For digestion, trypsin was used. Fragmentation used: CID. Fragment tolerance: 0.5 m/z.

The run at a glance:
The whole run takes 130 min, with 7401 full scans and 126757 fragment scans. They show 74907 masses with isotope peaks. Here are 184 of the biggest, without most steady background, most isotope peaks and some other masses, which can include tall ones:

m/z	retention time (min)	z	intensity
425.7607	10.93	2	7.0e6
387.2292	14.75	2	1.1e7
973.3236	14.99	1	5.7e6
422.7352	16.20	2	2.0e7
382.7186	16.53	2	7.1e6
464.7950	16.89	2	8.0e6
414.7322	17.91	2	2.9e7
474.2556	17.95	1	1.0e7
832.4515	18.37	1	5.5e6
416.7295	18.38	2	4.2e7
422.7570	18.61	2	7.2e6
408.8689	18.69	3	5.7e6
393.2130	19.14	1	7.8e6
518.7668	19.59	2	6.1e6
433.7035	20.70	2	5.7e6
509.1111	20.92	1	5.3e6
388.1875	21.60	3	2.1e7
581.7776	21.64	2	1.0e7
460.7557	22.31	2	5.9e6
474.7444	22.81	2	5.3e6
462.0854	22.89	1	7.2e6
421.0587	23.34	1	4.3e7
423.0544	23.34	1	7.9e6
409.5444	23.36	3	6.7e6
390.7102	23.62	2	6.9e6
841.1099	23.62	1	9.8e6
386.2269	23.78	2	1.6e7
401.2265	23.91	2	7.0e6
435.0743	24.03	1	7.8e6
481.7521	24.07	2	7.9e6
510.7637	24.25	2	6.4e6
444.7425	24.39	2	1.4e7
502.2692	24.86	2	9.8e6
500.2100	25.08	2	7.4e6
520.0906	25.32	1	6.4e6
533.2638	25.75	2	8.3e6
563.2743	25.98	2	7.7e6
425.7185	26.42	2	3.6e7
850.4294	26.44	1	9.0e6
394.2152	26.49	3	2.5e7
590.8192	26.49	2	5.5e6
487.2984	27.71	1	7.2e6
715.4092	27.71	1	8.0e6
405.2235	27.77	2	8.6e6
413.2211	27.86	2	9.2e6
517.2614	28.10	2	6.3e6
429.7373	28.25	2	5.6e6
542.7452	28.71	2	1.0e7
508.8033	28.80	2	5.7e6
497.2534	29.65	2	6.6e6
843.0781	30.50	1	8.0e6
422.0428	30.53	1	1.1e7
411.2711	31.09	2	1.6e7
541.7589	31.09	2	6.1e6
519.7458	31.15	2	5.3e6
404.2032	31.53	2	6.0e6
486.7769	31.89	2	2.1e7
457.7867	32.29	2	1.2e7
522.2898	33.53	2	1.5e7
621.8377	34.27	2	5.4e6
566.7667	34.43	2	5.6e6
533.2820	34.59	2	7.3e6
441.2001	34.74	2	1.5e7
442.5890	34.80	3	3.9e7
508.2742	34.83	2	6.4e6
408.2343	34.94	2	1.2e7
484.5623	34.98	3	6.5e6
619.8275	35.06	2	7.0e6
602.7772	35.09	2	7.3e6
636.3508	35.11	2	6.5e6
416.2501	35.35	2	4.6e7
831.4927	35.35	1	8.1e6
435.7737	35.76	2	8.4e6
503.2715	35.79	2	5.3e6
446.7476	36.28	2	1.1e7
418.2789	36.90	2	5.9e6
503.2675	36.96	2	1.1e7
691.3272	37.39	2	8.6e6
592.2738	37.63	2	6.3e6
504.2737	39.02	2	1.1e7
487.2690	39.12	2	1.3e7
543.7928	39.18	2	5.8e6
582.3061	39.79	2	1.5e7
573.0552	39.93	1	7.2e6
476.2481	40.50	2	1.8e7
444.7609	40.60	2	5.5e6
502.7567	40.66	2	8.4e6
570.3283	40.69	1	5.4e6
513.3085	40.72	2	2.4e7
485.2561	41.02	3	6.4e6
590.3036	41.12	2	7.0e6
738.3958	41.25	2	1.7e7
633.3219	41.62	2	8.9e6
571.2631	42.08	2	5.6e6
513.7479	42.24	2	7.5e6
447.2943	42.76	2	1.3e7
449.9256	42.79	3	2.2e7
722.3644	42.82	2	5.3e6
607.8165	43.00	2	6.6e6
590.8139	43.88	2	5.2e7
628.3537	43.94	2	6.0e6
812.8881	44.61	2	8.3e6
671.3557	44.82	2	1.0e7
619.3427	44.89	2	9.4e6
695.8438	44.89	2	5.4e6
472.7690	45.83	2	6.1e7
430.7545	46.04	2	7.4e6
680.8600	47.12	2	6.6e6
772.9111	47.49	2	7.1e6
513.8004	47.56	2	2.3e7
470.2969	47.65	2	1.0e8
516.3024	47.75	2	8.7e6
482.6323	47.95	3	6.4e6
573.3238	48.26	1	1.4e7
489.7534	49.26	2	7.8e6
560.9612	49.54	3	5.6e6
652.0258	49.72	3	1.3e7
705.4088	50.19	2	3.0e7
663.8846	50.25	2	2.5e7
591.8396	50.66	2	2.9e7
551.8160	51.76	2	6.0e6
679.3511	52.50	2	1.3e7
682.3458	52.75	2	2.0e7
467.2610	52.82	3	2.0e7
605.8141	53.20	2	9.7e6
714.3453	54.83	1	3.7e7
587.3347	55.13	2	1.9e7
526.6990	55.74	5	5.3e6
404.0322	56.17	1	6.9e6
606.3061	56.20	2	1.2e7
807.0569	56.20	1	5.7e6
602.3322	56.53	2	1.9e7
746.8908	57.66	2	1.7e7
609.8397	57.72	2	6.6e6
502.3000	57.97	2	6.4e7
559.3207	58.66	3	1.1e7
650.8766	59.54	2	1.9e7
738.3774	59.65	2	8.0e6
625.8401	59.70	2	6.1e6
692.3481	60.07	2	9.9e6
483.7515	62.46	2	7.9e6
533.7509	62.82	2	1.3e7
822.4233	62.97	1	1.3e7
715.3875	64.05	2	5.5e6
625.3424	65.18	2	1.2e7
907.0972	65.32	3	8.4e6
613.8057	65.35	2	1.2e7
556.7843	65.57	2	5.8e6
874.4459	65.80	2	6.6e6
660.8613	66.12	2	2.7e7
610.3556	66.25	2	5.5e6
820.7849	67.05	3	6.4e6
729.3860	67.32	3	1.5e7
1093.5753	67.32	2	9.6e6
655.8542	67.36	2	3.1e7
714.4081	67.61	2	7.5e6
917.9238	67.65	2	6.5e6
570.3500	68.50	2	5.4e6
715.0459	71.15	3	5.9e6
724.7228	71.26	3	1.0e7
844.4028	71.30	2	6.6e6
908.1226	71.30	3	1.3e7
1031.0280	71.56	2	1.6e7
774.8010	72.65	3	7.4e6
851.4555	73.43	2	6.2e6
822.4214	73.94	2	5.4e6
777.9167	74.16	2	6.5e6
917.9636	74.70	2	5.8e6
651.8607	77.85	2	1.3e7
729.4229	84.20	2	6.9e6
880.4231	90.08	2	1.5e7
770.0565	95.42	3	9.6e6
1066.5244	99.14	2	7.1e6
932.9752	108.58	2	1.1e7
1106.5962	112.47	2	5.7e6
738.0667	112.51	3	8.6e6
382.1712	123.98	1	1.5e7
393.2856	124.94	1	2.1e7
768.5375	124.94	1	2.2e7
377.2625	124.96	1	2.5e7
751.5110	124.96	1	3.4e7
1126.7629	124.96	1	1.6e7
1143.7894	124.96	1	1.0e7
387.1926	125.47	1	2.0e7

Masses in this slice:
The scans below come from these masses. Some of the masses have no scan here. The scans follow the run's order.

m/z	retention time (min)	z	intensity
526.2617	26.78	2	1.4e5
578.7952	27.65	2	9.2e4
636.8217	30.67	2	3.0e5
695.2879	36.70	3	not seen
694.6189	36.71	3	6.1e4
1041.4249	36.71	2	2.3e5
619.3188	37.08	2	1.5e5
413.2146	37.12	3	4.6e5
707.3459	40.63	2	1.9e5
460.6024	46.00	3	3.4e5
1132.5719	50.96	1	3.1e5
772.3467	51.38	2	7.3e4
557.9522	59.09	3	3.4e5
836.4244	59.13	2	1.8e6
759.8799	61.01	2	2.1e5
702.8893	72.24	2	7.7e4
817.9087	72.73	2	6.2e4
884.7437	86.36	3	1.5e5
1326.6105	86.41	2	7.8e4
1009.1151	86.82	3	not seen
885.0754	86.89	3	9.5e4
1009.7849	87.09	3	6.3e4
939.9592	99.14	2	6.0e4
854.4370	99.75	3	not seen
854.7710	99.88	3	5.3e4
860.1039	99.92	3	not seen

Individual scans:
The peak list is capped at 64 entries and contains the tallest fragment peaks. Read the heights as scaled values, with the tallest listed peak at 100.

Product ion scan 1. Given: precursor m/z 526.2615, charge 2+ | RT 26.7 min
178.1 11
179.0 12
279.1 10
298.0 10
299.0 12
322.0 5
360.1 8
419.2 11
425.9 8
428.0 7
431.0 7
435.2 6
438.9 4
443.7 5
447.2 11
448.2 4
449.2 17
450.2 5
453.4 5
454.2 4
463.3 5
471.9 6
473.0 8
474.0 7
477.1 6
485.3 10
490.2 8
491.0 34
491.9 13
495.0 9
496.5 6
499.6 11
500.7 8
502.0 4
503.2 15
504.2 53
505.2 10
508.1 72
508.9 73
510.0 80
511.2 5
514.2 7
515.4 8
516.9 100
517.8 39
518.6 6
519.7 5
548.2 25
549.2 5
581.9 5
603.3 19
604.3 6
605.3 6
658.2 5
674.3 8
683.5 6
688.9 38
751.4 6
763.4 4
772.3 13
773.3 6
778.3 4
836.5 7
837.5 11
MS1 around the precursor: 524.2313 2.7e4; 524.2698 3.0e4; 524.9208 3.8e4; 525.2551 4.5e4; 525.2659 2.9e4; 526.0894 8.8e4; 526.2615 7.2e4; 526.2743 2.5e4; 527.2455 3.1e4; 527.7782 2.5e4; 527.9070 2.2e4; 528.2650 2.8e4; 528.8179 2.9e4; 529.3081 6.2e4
Interpretation: VDYAVGSAGGR [99%]
Identified fragments:
- 447.2: y5+
- 504.2: y6+
- 603.3: y7+
- 837.5: y9+
- 419.2: y9++
- 449.2: b4+
- 548.2: b5+
- 605.3: b6+
- 763.4: b8+
- 674.3: y8+ or b7-H2O+
- 516.9: p-H2O++
- 448.2: y5+ 13C
- 450.2: b4+ 13C
- 505.2: y6+ 13C
- 549.2: b5+ 13C
- 604.3: y7+ 13C

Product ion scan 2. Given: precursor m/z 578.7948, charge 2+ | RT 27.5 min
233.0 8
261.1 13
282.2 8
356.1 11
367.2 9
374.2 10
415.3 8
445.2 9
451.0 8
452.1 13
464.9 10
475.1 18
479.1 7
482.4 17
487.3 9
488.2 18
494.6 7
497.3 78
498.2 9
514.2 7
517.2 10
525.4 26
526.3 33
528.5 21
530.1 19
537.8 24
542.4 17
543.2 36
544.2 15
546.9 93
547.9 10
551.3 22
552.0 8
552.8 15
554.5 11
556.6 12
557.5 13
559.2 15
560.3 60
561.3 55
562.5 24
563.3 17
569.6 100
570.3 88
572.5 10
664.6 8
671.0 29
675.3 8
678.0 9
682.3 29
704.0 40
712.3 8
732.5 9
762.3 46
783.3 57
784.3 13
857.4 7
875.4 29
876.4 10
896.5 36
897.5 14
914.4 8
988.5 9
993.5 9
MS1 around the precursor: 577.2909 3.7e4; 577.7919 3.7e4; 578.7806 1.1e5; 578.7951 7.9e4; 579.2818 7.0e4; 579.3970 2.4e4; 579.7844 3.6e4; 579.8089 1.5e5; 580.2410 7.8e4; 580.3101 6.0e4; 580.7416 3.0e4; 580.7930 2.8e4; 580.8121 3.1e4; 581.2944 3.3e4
Interpretation: APIISDDSPNK [99%]
Identified fragments:
- 261.1: y2+
- 445.2: y4+
- 560.3: y5+
- 675.3: y6+
- 762.3: y7+
- 875.4: y8+
- 988.5: y9+
- 494.6: y9++
- 282.2: b3+
- 482.4: b5+
- 712.3: b7+
- 896.5: b9+
- 857.4: y8-H2O+
- 993.5: b10-NH3+
- 367.2: a4+
- 543.2: y10++ or y5-NH3+
- 569.6: p-H2O++
- 876.4: y8+ 13C
- 897.5: b9+ 13C

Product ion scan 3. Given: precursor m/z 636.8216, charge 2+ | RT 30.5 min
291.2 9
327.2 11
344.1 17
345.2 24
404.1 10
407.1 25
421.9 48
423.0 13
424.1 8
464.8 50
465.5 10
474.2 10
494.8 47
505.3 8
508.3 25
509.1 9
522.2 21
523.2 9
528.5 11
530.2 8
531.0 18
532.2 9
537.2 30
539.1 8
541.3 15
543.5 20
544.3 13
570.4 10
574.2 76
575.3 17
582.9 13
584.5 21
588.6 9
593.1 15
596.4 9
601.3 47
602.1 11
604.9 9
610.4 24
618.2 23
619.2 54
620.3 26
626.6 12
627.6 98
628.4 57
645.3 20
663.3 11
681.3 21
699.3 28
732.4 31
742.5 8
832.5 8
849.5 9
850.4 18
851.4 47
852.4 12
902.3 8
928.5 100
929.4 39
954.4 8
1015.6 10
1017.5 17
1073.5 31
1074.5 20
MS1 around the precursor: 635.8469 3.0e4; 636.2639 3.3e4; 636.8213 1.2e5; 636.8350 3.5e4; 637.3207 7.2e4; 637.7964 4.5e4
Interpretation: SVASPVSAPAC[+57.0215]AR [99%]
Identified fragments:
- 574.2: y5+
- 645.3: y6+
- 732.4: y7+
- 928.5: y9+
- 464.8: y9++
- 1015.6: y10+
- 508.3: y10++
- 345.2: b4+
- 541.3: b6+
- 699.3: b8+
- 327.2: b4-H2O+
- 681.3: b8-H2O+
- 849.5: b10-H2O+
- 627.6: p-H2O++
- 575.3: y5+ 13C
- 929.4: y9+ 13C

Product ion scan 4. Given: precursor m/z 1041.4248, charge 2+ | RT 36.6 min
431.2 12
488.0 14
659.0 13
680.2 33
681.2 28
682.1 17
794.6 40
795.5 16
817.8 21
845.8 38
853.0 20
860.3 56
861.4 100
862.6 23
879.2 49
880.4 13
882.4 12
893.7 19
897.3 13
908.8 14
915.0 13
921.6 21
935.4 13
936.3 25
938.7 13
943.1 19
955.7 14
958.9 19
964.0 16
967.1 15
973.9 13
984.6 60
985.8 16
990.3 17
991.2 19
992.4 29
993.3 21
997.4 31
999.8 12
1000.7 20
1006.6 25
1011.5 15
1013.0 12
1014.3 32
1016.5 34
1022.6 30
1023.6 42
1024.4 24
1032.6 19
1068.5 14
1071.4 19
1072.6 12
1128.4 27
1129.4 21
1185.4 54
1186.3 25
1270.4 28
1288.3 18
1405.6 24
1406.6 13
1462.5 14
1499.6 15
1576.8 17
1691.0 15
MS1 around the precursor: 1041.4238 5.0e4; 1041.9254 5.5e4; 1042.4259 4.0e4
Interpretation: GGGGYGGGGGGYGGGGYGGGGGYGGGR [99%]
Identified fragments:
- 680.2: y8+
- 794.6: y10+
- 1014.3: y12+
- 1071.4: y13+
- 1128.4: y14+
- 1185.4: y15+
- 1405.6: y17+
- 1462.5: y18+
- 1576.8: y20+
- 845.8: y22++
- 984.6: y25++
- 1013.0: y26++
- 897.3: b12+
- 1011.5: b14+
- 1068.5: b15+
- 1288.3: b17+
- 997.4: y12-NH3+
- 431.2: b6-H2O+
- 488.0: b7-H2O+
- 879.2: b12-H2O+
- 936.3: b13-H2O+
- 1270.4: b17-H2O+
- 1032.6: p-H2O++
- 795.5: y10+ 13C
- 1072.6: y13+ 13C
- 1129.4: y14+ 13C
- 1186.3: y15+ 13C
- 1406.6: y17+ 13C

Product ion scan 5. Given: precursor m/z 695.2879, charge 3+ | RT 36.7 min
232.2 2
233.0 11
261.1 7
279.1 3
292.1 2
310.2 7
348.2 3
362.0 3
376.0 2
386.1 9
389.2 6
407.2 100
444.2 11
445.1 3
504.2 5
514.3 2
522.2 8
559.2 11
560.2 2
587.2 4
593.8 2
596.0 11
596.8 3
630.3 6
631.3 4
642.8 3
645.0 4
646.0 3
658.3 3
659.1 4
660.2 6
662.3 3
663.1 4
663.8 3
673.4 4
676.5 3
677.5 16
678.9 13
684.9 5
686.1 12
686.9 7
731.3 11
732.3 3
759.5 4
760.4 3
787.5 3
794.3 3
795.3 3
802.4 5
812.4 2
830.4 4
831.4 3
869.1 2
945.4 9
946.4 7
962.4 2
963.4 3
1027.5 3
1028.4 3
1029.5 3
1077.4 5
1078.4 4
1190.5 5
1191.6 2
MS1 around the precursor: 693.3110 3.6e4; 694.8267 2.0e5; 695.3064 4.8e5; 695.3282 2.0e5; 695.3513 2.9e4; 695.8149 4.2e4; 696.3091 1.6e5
Interpretation: GGGGYGGGGGGYGGGGYGGGGGYGGGR as its M+2 isotope [60%]; alternatively PSPYNWSEC[+57.0215]AESC[+57.0215]TGNPK [10%]
More than one sequence is compatible with the scan.
Identified fragments, taking the likeliest candidate:
- 232.2: y2+
- 794.3: y10+
- 677.5: b10+
- 662.3: y8-H2O+
- 945.4: b26-H2O++

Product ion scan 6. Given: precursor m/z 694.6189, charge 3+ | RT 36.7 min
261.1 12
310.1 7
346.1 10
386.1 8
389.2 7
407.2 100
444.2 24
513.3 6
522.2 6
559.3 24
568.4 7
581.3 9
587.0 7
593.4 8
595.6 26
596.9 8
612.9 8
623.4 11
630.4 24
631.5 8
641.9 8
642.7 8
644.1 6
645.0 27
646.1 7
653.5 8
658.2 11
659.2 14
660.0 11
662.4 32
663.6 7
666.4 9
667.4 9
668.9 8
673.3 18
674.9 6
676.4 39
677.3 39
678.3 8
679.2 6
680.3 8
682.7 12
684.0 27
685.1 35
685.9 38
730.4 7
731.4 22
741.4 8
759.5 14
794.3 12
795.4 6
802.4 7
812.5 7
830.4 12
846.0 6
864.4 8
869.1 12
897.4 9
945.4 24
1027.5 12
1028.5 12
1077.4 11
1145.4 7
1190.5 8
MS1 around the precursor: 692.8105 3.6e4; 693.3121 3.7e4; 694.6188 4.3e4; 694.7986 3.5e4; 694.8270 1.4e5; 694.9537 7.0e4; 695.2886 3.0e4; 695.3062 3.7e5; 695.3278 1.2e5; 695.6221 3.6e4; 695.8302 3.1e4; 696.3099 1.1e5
The same neutral mass as scan 4, at another charge and at about the same time. The peaks in common include scan 4's y8+, y10+ and y22++.
Interpretation: GGGGYGGGGGGYGGGGYGGGGGYGGGR [90%]
Identified fragments:
- 346.1: y4+
- 623.4: y7+
- 680.3: y8+
- 794.3: y10+
- 593.4: y15++
- 674.9: y16++
- 846.0: y22++
- 677.3: b10+
- 645.0: b17++
- 673.3: b18++
- 730.4: b20++
- 869.1: b23++
- 662.4: y8-H2O+
- 945.4: b26-H2O++
- 897.4: b12+ or b24++
- 663.6: y8-H2O+ 13C
- 678.3: b10+ 13C
- 795.4: y10+ 13C

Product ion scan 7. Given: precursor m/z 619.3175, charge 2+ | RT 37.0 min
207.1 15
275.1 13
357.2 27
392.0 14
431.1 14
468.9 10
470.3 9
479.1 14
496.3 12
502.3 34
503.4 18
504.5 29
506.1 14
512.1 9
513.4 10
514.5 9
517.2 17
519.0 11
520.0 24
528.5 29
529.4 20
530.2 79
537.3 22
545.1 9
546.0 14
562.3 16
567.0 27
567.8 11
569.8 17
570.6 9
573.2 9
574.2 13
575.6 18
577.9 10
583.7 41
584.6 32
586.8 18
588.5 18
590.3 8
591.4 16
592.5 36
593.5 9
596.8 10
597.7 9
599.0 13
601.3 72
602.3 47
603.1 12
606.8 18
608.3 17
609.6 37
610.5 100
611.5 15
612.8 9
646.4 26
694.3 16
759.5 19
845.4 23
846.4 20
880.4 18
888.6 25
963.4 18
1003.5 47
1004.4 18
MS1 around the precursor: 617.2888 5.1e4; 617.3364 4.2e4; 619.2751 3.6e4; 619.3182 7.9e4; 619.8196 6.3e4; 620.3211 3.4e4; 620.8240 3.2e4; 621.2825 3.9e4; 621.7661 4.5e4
Interpretation: SFDEIELEKK [98%]
Identified fragments:
- 275.1: y2+
- 517.2: y4+
- 646.4: y5+
- 759.5: y6+
- 888.6: y7+
- 1003.5: y8+
- 502.3: y8++
- 479.1: b4+
- 963.4: b8+
- 574.2: b5-H2O+
- 207.1: a2+
- 610.5: p-H2O++
- 1004.4: y8+ 13C

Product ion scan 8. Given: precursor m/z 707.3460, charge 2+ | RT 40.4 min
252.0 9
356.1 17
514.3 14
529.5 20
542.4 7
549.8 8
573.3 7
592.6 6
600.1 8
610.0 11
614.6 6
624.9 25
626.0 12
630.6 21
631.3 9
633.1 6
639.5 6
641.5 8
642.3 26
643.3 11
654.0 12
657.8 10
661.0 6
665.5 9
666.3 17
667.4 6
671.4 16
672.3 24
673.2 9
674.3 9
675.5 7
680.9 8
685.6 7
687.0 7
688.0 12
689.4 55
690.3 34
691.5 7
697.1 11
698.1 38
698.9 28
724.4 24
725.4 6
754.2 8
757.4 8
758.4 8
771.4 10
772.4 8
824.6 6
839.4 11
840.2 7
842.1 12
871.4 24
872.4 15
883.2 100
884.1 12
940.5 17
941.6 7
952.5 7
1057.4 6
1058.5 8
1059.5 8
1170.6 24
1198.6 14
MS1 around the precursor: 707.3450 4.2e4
Interpretation: SQEETDPLGNVPK [99%]
Identified fragments:
- 514.3: y5+
- 724.4: y7+
- 839.4: y8+
- 940.5: y9+
- 1198.6: y11+
- 1170.6: b11+
- 672.3: b6-H2O+
- 698.1: p-H2O++
- 725.4: y7+ 13C
- 941.6: y9+ 13C

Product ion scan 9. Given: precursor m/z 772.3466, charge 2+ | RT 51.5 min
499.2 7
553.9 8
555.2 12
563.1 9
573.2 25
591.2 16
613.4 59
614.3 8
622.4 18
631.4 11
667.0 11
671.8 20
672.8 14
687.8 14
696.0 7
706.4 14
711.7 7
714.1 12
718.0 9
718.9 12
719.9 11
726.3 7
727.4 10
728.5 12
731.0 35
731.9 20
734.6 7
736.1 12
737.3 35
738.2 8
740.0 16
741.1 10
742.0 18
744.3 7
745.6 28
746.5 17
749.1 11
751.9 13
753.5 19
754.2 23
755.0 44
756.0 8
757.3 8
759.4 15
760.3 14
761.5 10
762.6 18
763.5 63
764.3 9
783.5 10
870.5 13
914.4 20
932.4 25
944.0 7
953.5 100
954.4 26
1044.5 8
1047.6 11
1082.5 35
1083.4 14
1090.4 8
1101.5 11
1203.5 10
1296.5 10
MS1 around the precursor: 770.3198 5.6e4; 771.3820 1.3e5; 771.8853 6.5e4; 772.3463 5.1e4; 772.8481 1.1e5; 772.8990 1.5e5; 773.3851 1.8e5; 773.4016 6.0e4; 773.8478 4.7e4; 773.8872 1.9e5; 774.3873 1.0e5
Interpretation: SC[+57.0215]TIEPEC[+57.0215]IIGQH [99%]
Identified fragments:
- 727.4: y6+
- 953.5: y8+
- 1082.5: y9+
- 1296.5: y11+
- 591.2: b5+
- 1090.4: b9+
- 1203.5: b10+
- 573.2: b5-H2O+
- 763.5: p-H2O++
- 954.4: y8+ 13C
- 1083.4: y9+ 13C

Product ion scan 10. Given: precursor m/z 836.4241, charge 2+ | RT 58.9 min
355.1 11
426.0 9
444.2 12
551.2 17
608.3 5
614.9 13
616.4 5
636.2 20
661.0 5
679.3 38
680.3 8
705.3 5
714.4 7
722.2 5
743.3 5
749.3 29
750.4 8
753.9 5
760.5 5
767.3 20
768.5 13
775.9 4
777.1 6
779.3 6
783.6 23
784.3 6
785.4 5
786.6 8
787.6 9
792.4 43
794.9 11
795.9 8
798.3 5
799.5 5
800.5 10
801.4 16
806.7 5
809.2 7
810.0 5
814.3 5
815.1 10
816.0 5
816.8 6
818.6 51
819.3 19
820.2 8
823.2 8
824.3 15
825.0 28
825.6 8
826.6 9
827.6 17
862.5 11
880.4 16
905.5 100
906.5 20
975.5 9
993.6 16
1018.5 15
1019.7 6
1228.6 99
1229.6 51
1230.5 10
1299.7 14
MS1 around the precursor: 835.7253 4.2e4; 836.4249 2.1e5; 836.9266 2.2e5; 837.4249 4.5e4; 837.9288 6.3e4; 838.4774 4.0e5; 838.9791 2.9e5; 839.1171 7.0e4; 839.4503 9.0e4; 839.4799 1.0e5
Interpretation: EDQAPLILIQDSDSK [99%]
Identified fragments:
- 551.2: y5+
- 679.3: y6+
- 792.4: y7+
- 905.5: y8+
- 1018.5: y9+
- 1228.6: y11+
- 614.9: y11++
- 1299.7: y12+
- 714.4: y13++
- 444.2: b4+
- 767.3: b7+
- 880.4: b8+
- 993.6: b9+
- 705.3: y13-H2O++
- 355.1: b3-H2O+
- 636.2: b6-H2O+
- 749.3: b7-H2O+
- 862.5: b8-H2O+
- 975.5: b9-H2O+
- 827.6: p-H2O++
- 680.3: y6+ 13C
- 768.5: b7+ 13C
- 906.5: y8+ 13C
- 1019.7: y9+ 13C
- 1229.6: y11+ 13C

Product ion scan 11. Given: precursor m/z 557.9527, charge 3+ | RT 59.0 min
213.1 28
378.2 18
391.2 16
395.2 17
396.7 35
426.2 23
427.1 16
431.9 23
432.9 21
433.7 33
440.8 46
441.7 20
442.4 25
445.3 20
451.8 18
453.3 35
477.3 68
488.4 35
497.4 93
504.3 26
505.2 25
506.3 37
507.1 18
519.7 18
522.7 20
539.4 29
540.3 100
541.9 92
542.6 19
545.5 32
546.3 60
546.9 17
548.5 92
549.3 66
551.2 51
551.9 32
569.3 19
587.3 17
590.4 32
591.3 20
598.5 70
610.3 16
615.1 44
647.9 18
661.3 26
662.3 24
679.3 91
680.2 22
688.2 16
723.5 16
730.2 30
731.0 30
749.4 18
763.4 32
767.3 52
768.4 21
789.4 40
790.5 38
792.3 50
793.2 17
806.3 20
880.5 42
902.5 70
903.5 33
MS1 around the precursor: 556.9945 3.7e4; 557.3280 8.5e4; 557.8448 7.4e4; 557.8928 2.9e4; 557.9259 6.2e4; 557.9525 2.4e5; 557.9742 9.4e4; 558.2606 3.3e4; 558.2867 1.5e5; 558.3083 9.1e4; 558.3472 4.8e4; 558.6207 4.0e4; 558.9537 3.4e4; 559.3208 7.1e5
The same neutral mass as scan 10, in a different charge state and at about the same time. Recurring here: that scan's b7+, b8+, y5+, y6+, y7+ and y11++.
Interpretation: EDQAPLILIQDSDSK [90%]
Identified fragments:
- 551.2: y5+
- 679.3: y6+
- 792.3: y7+
- 396.7: y7++
- 453.3: y8++
- 615.1: y11++
- 767.3: b7+
- 880.5: b8+
- 440.8: b8++
- 497.4: b9++
- 763.4: b14++
- 426.2: b4-H2O+
- 431.9: b8-H2O++
- 488.4: b9-H2O++
- 551.9: p-H2O+++
- 680.2: y6+ 13C
- 768.4: b7+ 13C
- 793.2: y7+ 13C

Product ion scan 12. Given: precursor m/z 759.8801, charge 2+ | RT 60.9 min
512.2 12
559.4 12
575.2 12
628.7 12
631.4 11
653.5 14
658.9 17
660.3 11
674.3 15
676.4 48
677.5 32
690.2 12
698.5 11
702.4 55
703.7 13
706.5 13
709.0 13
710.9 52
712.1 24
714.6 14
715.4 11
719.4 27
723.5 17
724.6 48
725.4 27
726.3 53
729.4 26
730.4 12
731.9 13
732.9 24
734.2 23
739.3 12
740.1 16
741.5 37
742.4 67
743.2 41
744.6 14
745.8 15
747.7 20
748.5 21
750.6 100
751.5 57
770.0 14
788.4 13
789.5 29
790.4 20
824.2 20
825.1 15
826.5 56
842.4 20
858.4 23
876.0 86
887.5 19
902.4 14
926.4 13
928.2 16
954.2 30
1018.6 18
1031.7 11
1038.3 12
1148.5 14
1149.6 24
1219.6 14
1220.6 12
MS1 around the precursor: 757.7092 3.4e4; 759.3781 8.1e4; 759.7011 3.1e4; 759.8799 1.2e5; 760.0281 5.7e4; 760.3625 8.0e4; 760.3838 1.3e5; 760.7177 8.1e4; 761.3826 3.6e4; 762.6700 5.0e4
Interpretation: NPSADMLLTADELK as its M+1 isotope [99%]
Identified fragments:
- 575.2: y5+
- 676.4: y6+
- 789.5: y7+
- 902.4: y8+
- 1148.5: y10+
- 1219.6: y11+
- 702.4: y13++
- 729.4: b7+
- 842.4: b8+
- 926.4: b9-NH3+
- 750.6: p-H2O++
- 730.4: b7+ 13C
- 1220.6: y11+ 13C

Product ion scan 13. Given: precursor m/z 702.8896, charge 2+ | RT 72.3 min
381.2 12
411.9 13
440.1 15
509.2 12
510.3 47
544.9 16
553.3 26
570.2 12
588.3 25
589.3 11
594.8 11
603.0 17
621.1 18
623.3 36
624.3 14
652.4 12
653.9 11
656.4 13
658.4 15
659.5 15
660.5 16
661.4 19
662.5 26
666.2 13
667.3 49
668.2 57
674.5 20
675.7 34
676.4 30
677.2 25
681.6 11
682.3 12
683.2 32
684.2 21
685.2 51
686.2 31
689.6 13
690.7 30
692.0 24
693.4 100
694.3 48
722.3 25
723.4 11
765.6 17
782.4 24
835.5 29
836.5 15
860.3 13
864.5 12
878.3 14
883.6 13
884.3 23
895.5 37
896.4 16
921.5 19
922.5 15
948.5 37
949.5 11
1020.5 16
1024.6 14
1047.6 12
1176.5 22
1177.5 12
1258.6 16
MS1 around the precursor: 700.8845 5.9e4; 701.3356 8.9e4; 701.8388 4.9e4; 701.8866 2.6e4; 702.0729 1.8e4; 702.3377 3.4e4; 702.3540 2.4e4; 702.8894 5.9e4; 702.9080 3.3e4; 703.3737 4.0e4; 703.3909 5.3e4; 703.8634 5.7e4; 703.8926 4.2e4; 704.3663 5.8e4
Interpretation: GGNEVLLVIEAYK [99%]
Identified fragments:
- 381.2: y3+
- 510.3: y4+
- 623.3: y5+
- 722.3: y6+
- 835.5: y7+
- 948.5: y8+
- 1047.6: y9+
- 674.5: y12++
- 570.2: b6+
- 683.2: b7+
- 782.4: b8+
- 895.5: b9+
- 1024.6: b10+
- 1258.6: b12+
- 440.1: b5-NH3+
- 553.3: b6-NH3+
- 624.3: y5+ 13C
- 723.4: y6+ 13C
- 836.5: y7+ 13C
- 896.4: b9+ 13C
- 949.5: y8+ 13C

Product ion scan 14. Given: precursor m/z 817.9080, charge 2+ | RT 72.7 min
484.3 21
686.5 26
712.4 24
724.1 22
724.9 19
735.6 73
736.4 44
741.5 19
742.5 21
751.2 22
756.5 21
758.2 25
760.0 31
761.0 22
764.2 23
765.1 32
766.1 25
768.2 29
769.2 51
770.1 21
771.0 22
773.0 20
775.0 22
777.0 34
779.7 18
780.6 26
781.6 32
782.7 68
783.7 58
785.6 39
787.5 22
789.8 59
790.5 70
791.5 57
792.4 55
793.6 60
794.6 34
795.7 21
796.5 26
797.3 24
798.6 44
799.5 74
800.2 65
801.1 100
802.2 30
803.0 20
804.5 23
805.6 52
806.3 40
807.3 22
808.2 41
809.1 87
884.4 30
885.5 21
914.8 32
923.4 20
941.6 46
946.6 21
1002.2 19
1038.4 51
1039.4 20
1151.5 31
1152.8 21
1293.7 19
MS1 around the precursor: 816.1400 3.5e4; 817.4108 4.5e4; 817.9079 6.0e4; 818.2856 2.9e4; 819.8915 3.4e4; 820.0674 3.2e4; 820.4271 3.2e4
Interpretation: AIDALIDMPFGEGASK [90%]
Identified fragments:
- 792.4: y8+
- 923.4: y9+
- 1038.4: y10+
- 1151.5: y11+
- 782.7: y15++
- 484.3: b5+
- 712.4: b7+
- 809.1: p-H2O++
- 1039.4: y10+ 13C

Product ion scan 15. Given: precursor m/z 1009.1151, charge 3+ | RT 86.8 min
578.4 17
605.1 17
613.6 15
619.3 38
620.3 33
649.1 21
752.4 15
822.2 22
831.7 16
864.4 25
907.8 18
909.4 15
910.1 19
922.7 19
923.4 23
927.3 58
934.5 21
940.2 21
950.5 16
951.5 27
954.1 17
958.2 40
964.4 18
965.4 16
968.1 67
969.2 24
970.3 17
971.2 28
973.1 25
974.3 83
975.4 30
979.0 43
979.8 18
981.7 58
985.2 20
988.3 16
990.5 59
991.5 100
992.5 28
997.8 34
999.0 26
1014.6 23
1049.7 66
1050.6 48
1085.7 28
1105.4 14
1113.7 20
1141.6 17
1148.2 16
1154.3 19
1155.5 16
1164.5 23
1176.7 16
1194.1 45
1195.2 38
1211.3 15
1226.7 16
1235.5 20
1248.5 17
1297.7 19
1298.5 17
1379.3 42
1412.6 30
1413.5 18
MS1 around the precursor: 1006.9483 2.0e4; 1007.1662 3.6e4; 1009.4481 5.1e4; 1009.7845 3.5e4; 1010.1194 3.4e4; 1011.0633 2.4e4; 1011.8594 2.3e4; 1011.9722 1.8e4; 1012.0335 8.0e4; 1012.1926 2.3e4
Interpretation: FPDQPAAGAASAAAADPFASAAAAAEDDDLYS [60%]
Identified fragments:
- 927.3: y8+
- 1155.5: b13+
- 1226.7: b14+
- 1297.7: b15+
- 1412.6: b16+
- 864.4: b19++
- 907.8: b20++
- 979.0: b22++
- 1014.6: b23++
- 1085.7: b25++
- 1379.3: b30++
- 934.5: b21-H2O++
- 909.4: y8-H2O+ or b10-NH3+
- 1413.5: b16+ 13C

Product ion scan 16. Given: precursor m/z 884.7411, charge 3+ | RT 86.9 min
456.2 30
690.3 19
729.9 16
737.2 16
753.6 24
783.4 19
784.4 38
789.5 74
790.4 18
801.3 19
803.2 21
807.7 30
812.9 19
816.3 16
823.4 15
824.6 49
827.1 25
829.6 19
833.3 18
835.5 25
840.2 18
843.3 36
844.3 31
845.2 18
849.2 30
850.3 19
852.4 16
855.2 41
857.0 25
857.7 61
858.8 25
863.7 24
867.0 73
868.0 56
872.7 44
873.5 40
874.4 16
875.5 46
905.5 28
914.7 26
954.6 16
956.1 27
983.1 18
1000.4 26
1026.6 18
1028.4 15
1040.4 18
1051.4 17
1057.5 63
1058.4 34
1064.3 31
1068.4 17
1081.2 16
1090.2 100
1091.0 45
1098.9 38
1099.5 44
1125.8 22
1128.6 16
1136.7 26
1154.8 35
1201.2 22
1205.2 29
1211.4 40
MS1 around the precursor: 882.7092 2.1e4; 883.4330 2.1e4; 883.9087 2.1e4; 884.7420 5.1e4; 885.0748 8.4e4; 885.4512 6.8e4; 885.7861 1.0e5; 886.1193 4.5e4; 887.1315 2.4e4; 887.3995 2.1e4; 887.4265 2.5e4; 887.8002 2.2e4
Interpretation: VNLEPDGVFSFFATAGTDGNSYESK [90%]
Identified fragments:
- 784.4: y7+
- 1000.4: y9+
- 1057.5: y10+
- 1128.6: y11+
- 1098.9: y21++
- 456.2: b4+
- 824.6: b8+
- 827.1: b16++
- 1064.3: b21++
- 1136.7: b22-H2O++
- 1201.2: b23-H2O++
- 1040.4: y10-NH3+ or b10-H2O+

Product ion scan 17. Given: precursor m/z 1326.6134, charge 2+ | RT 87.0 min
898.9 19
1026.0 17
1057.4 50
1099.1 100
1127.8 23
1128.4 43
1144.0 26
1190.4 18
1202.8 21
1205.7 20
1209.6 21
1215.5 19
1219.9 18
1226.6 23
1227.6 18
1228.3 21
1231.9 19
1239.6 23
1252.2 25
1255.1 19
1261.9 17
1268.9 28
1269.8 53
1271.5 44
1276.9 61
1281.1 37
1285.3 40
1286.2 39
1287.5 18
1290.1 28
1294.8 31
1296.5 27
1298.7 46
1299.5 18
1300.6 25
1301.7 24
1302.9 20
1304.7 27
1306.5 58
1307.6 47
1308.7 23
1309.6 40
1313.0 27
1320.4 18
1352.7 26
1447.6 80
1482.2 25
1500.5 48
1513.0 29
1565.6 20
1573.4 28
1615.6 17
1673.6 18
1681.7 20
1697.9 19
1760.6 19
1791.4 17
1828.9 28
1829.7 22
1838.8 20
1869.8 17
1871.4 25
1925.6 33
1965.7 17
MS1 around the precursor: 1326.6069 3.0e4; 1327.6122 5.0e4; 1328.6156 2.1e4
The same neutral mass as scan 16, at another charge and at about the same time. Shared peaks include that scan's y10+, y11+ and y21++.
Interpretation: VNLEPDGVFSFFATAGTDGNSYESK [90%]
Identified fragments:
- 1057.4: y10+
- 1128.4: y11+
- 1300.6: y13+
- 1447.6: y14+
- 1681.7: y16+
- 1099.1: y21++
- 1219.9: y23++
- 1276.9: y24++
- 1352.7: b12+
- 1301.7: y13+ 13C

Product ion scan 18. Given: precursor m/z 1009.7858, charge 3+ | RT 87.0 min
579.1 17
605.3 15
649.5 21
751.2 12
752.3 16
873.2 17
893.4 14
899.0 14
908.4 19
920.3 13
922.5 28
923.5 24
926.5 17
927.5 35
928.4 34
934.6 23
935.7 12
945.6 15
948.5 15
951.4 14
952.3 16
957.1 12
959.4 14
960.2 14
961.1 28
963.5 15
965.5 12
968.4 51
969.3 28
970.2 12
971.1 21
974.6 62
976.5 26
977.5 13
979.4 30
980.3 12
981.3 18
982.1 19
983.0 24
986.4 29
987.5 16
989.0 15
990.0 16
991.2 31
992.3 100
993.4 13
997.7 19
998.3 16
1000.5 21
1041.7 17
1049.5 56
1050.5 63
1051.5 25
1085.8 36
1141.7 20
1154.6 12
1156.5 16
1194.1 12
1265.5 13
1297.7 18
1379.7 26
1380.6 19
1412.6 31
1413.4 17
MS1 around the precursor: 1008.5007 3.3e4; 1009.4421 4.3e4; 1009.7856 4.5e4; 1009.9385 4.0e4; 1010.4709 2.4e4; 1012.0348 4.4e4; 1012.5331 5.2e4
Interpretation: FPDQPAAGAASAAAADPFASAAAAAEDDDLYS as its M+2 isotope [60%]
Identified fragments:
- 927.5: y8+
- 998.3: y9+
- 926.5: b10+
- 1297.7: b15+
- 1412.6: b16+
- 1050.5: b24++
- 1085.8: b25++
- 908.4: b10-H2O+ or b20++

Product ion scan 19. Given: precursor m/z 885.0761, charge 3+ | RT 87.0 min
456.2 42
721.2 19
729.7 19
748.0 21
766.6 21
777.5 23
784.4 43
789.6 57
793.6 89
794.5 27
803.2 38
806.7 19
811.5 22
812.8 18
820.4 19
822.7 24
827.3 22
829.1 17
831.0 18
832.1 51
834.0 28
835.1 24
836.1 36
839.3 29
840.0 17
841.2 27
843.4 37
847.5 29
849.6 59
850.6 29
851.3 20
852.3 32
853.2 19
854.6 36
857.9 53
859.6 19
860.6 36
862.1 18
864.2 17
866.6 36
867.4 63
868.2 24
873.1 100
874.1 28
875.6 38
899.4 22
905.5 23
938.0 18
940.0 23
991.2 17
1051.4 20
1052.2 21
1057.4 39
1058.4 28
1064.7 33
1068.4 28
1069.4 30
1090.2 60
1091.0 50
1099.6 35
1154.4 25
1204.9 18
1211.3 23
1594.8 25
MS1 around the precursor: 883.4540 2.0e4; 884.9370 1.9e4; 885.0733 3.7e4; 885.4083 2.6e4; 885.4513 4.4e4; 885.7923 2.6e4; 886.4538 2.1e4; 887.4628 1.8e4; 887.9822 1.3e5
Interpretation: VNLEPDGVFSFFATAGTDGNSYESK as its M+1 isotope [85%]
Identified fragments:
- 784.4: y7+
- 899.4: y8+
- 1057.4: y10+
- 1594.8: y15+
- 841.2: y16++
- 456.2: b4+
- 827.3: b16++

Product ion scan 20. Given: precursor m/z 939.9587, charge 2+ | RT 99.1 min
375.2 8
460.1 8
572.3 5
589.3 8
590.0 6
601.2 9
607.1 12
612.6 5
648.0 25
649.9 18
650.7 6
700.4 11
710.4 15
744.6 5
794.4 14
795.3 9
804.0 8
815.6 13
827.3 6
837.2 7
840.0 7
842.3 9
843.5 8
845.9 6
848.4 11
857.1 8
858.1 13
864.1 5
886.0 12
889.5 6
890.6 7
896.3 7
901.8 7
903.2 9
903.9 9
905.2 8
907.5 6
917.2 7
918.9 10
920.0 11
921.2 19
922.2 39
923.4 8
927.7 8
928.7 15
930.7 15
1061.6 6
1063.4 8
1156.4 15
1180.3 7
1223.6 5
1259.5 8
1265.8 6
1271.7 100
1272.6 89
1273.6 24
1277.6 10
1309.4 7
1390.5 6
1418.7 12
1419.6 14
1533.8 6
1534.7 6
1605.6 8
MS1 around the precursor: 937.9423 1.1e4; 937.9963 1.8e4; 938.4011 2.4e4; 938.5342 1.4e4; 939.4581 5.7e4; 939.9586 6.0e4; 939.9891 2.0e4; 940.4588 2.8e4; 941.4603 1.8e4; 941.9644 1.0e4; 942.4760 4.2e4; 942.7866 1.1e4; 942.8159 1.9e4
Interpretation: WSADFPDMLDVLLAER as its M+1 isotope [99%]
Identified fragments:
- 375.2: y3+
- 601.2: y5+
- 700.4: y6+
- 815.6: y7+
- 928.7: y8+
- 1271.7: y11+
- 1418.7: y12+
- 710.4: y12++
- 1533.8: y13+
- 460.1: b4+
- 607.1: b5+
- 1063.4: b9+
- 1277.6: b11+
- 1390.5: b12+
- 589.3: b5-H2O+
- 1259.5: b11-H2O+
- 930.7: p-H2O++
- 1272.6: y11+ 13C
- 1534.7: y13+ 13C

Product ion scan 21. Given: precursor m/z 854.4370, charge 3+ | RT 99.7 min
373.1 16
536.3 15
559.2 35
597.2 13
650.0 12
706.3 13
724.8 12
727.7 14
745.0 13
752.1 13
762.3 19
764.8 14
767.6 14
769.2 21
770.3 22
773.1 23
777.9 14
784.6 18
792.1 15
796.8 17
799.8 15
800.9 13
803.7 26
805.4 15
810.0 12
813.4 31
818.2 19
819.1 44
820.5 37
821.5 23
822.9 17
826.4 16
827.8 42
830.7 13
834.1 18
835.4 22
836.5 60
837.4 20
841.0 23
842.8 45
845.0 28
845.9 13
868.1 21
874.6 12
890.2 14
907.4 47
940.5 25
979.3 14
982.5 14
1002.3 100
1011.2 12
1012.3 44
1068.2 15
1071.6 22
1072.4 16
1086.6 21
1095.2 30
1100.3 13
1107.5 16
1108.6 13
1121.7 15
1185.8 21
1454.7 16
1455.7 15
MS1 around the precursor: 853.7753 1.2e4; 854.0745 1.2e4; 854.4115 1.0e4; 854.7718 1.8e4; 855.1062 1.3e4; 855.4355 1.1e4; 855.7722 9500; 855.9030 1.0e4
Interpretation: MLQPELMNDILGVSLSNFPDLSK [90%]
Identified fragments:
- 559.2: y5+
- 706.3: y6+
- 820.5: y7+
- 907.4: y8+
- 1107.5: y10+
- 982.5: y18++
- 1095.2: y20++
- 373.1: b3+
- 650.0: b11++
- 1454.7: b13+
- 827.8: b15++
- 1002.3: b18++
- 826.4: b7-NH3+
- 940.5: b8-NH3+
- 819.1: b15-H2O++
- 821.5: y7+ 13C
- 1108.6: y10+ 13C
- 1455.7: b13+ 13C

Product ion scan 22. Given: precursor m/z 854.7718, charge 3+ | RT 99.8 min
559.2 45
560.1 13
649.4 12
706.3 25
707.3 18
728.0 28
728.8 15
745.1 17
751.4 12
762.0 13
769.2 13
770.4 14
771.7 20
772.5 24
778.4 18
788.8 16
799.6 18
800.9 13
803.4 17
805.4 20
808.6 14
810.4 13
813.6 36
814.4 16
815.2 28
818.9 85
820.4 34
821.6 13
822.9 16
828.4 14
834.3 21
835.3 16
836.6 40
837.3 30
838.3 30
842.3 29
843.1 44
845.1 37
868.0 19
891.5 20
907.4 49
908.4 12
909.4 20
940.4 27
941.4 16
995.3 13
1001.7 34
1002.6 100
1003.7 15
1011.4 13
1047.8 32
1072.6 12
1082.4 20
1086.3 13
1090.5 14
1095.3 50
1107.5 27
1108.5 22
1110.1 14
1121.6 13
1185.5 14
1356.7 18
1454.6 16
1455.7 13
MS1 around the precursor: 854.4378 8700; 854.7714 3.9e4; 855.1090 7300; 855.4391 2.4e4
Interpretation: MLQPELMNDILGVSLSNFPDLSK as its M+1 isotope [90%]
Identified fragments:
- 559.2: y5+
- 706.3: y6+
- 820.4: y7+
- 907.4: y8+
- 1107.5: y10+
- 1095.3: y20++
- 1072.6: b9+
- 1185.5: b10+
- 1454.6: b13+
- 728.0: b13++
- 828.4: b15++
- 1001.7: b18++
- 1090.5: y10-NH3+
- 818.9: b15-H2O++
- 803.4: y15++ or y7-NH3+
- 560.1: y5+ 13C
- 908.4: y8+ 13C
- 1108.5: y10+ 13C
- 1455.7: b13+ 13C

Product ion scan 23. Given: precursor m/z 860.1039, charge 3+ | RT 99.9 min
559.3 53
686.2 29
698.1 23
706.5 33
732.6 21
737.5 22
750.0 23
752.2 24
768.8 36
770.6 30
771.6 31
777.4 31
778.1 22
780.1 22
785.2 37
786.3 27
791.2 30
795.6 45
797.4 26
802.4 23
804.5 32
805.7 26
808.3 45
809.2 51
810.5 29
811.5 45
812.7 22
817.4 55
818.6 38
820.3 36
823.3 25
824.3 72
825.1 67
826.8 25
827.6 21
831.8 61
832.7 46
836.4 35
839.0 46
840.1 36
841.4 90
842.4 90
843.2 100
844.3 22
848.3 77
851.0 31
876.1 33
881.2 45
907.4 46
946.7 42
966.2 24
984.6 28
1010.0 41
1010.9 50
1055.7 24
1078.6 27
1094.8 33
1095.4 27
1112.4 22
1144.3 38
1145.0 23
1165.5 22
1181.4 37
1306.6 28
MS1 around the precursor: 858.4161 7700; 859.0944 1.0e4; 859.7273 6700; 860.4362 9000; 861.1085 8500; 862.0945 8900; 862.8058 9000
Interpretation: M[+15.9949]LQPELMNDILGVSLSNFPDLSK as its M+1 isotope [35%]; alternatively MLQPELM[+15.9949]NDILGVSLSNFPDLSK as its M+1 isotope [25%]
Same sequence; the site is what is uncertain.
Identified fragments, taking the likeliest candidate:
- 559.3: y5+
- 706.5: y6+
- 820.3: y7+
- 907.4: y8+
- 1095.4: y20++
- 686.2: b12++
- 1010.0: b18++
- 802.4: y7-H2O+

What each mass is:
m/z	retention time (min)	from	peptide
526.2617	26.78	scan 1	VDYAVGSAGGR
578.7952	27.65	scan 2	APIISDDSPNK
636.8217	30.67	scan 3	SVASPVSAPAC[+57.0215]AR
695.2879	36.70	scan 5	GGGGYGGGGGGYGGGGYGGGGGYGGGR as its M+2 isotope (uncertain)
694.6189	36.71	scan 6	GGGGYGGGGGGYGGGGYGGGGGYGGGR
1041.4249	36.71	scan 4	GGGGYGGGGGGYGGGGYGGGGGYGGGR
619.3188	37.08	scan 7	SFDEIELEKK
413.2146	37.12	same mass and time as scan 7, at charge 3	SFDEIELEKK
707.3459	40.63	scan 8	SQEETDPLGNVPK
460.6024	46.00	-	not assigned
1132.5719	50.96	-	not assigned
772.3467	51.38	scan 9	SC[+57.0215]TIEPEC[+57.0215]IIGQH
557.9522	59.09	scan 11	EDQAPLILIQDSDSK
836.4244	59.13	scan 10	EDQAPLILIQDSDSK
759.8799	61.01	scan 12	NPSADMLLTADELK as its M+1 isotope
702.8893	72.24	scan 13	GGNEVLLVIEAYK
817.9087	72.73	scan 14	AIDALIDMPFGEGASK
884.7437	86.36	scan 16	VNLEPDGVFSFFATAGTDGNSYESK
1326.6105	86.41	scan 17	VNLEPDGVFSFFATAGTDGNSYESK
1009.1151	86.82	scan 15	FPDQPAAGAASAAAADPFASAAAAAEDDDLYS (uncertain)
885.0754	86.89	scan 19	VNLEPDGVFSFFATAGTDGNSYESK as its M+1 isotope
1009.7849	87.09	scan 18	FPDQPAAGAASAAAADPFASAAAAAEDDDLYS as its M+2 isotope (uncertain)
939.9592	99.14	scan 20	WSADFPDMLDVLLAER as its M+1 isotope
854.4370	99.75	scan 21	MLQPELMNDILGVSLSNFPDLSK
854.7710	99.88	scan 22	MLQPELMNDILGVSLSNFPDLSK as its M+1 isotope
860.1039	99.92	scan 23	M[+15.9949]LQPELMNDILGVSLSNFPDLSK as its M+1 isotope (only a guess)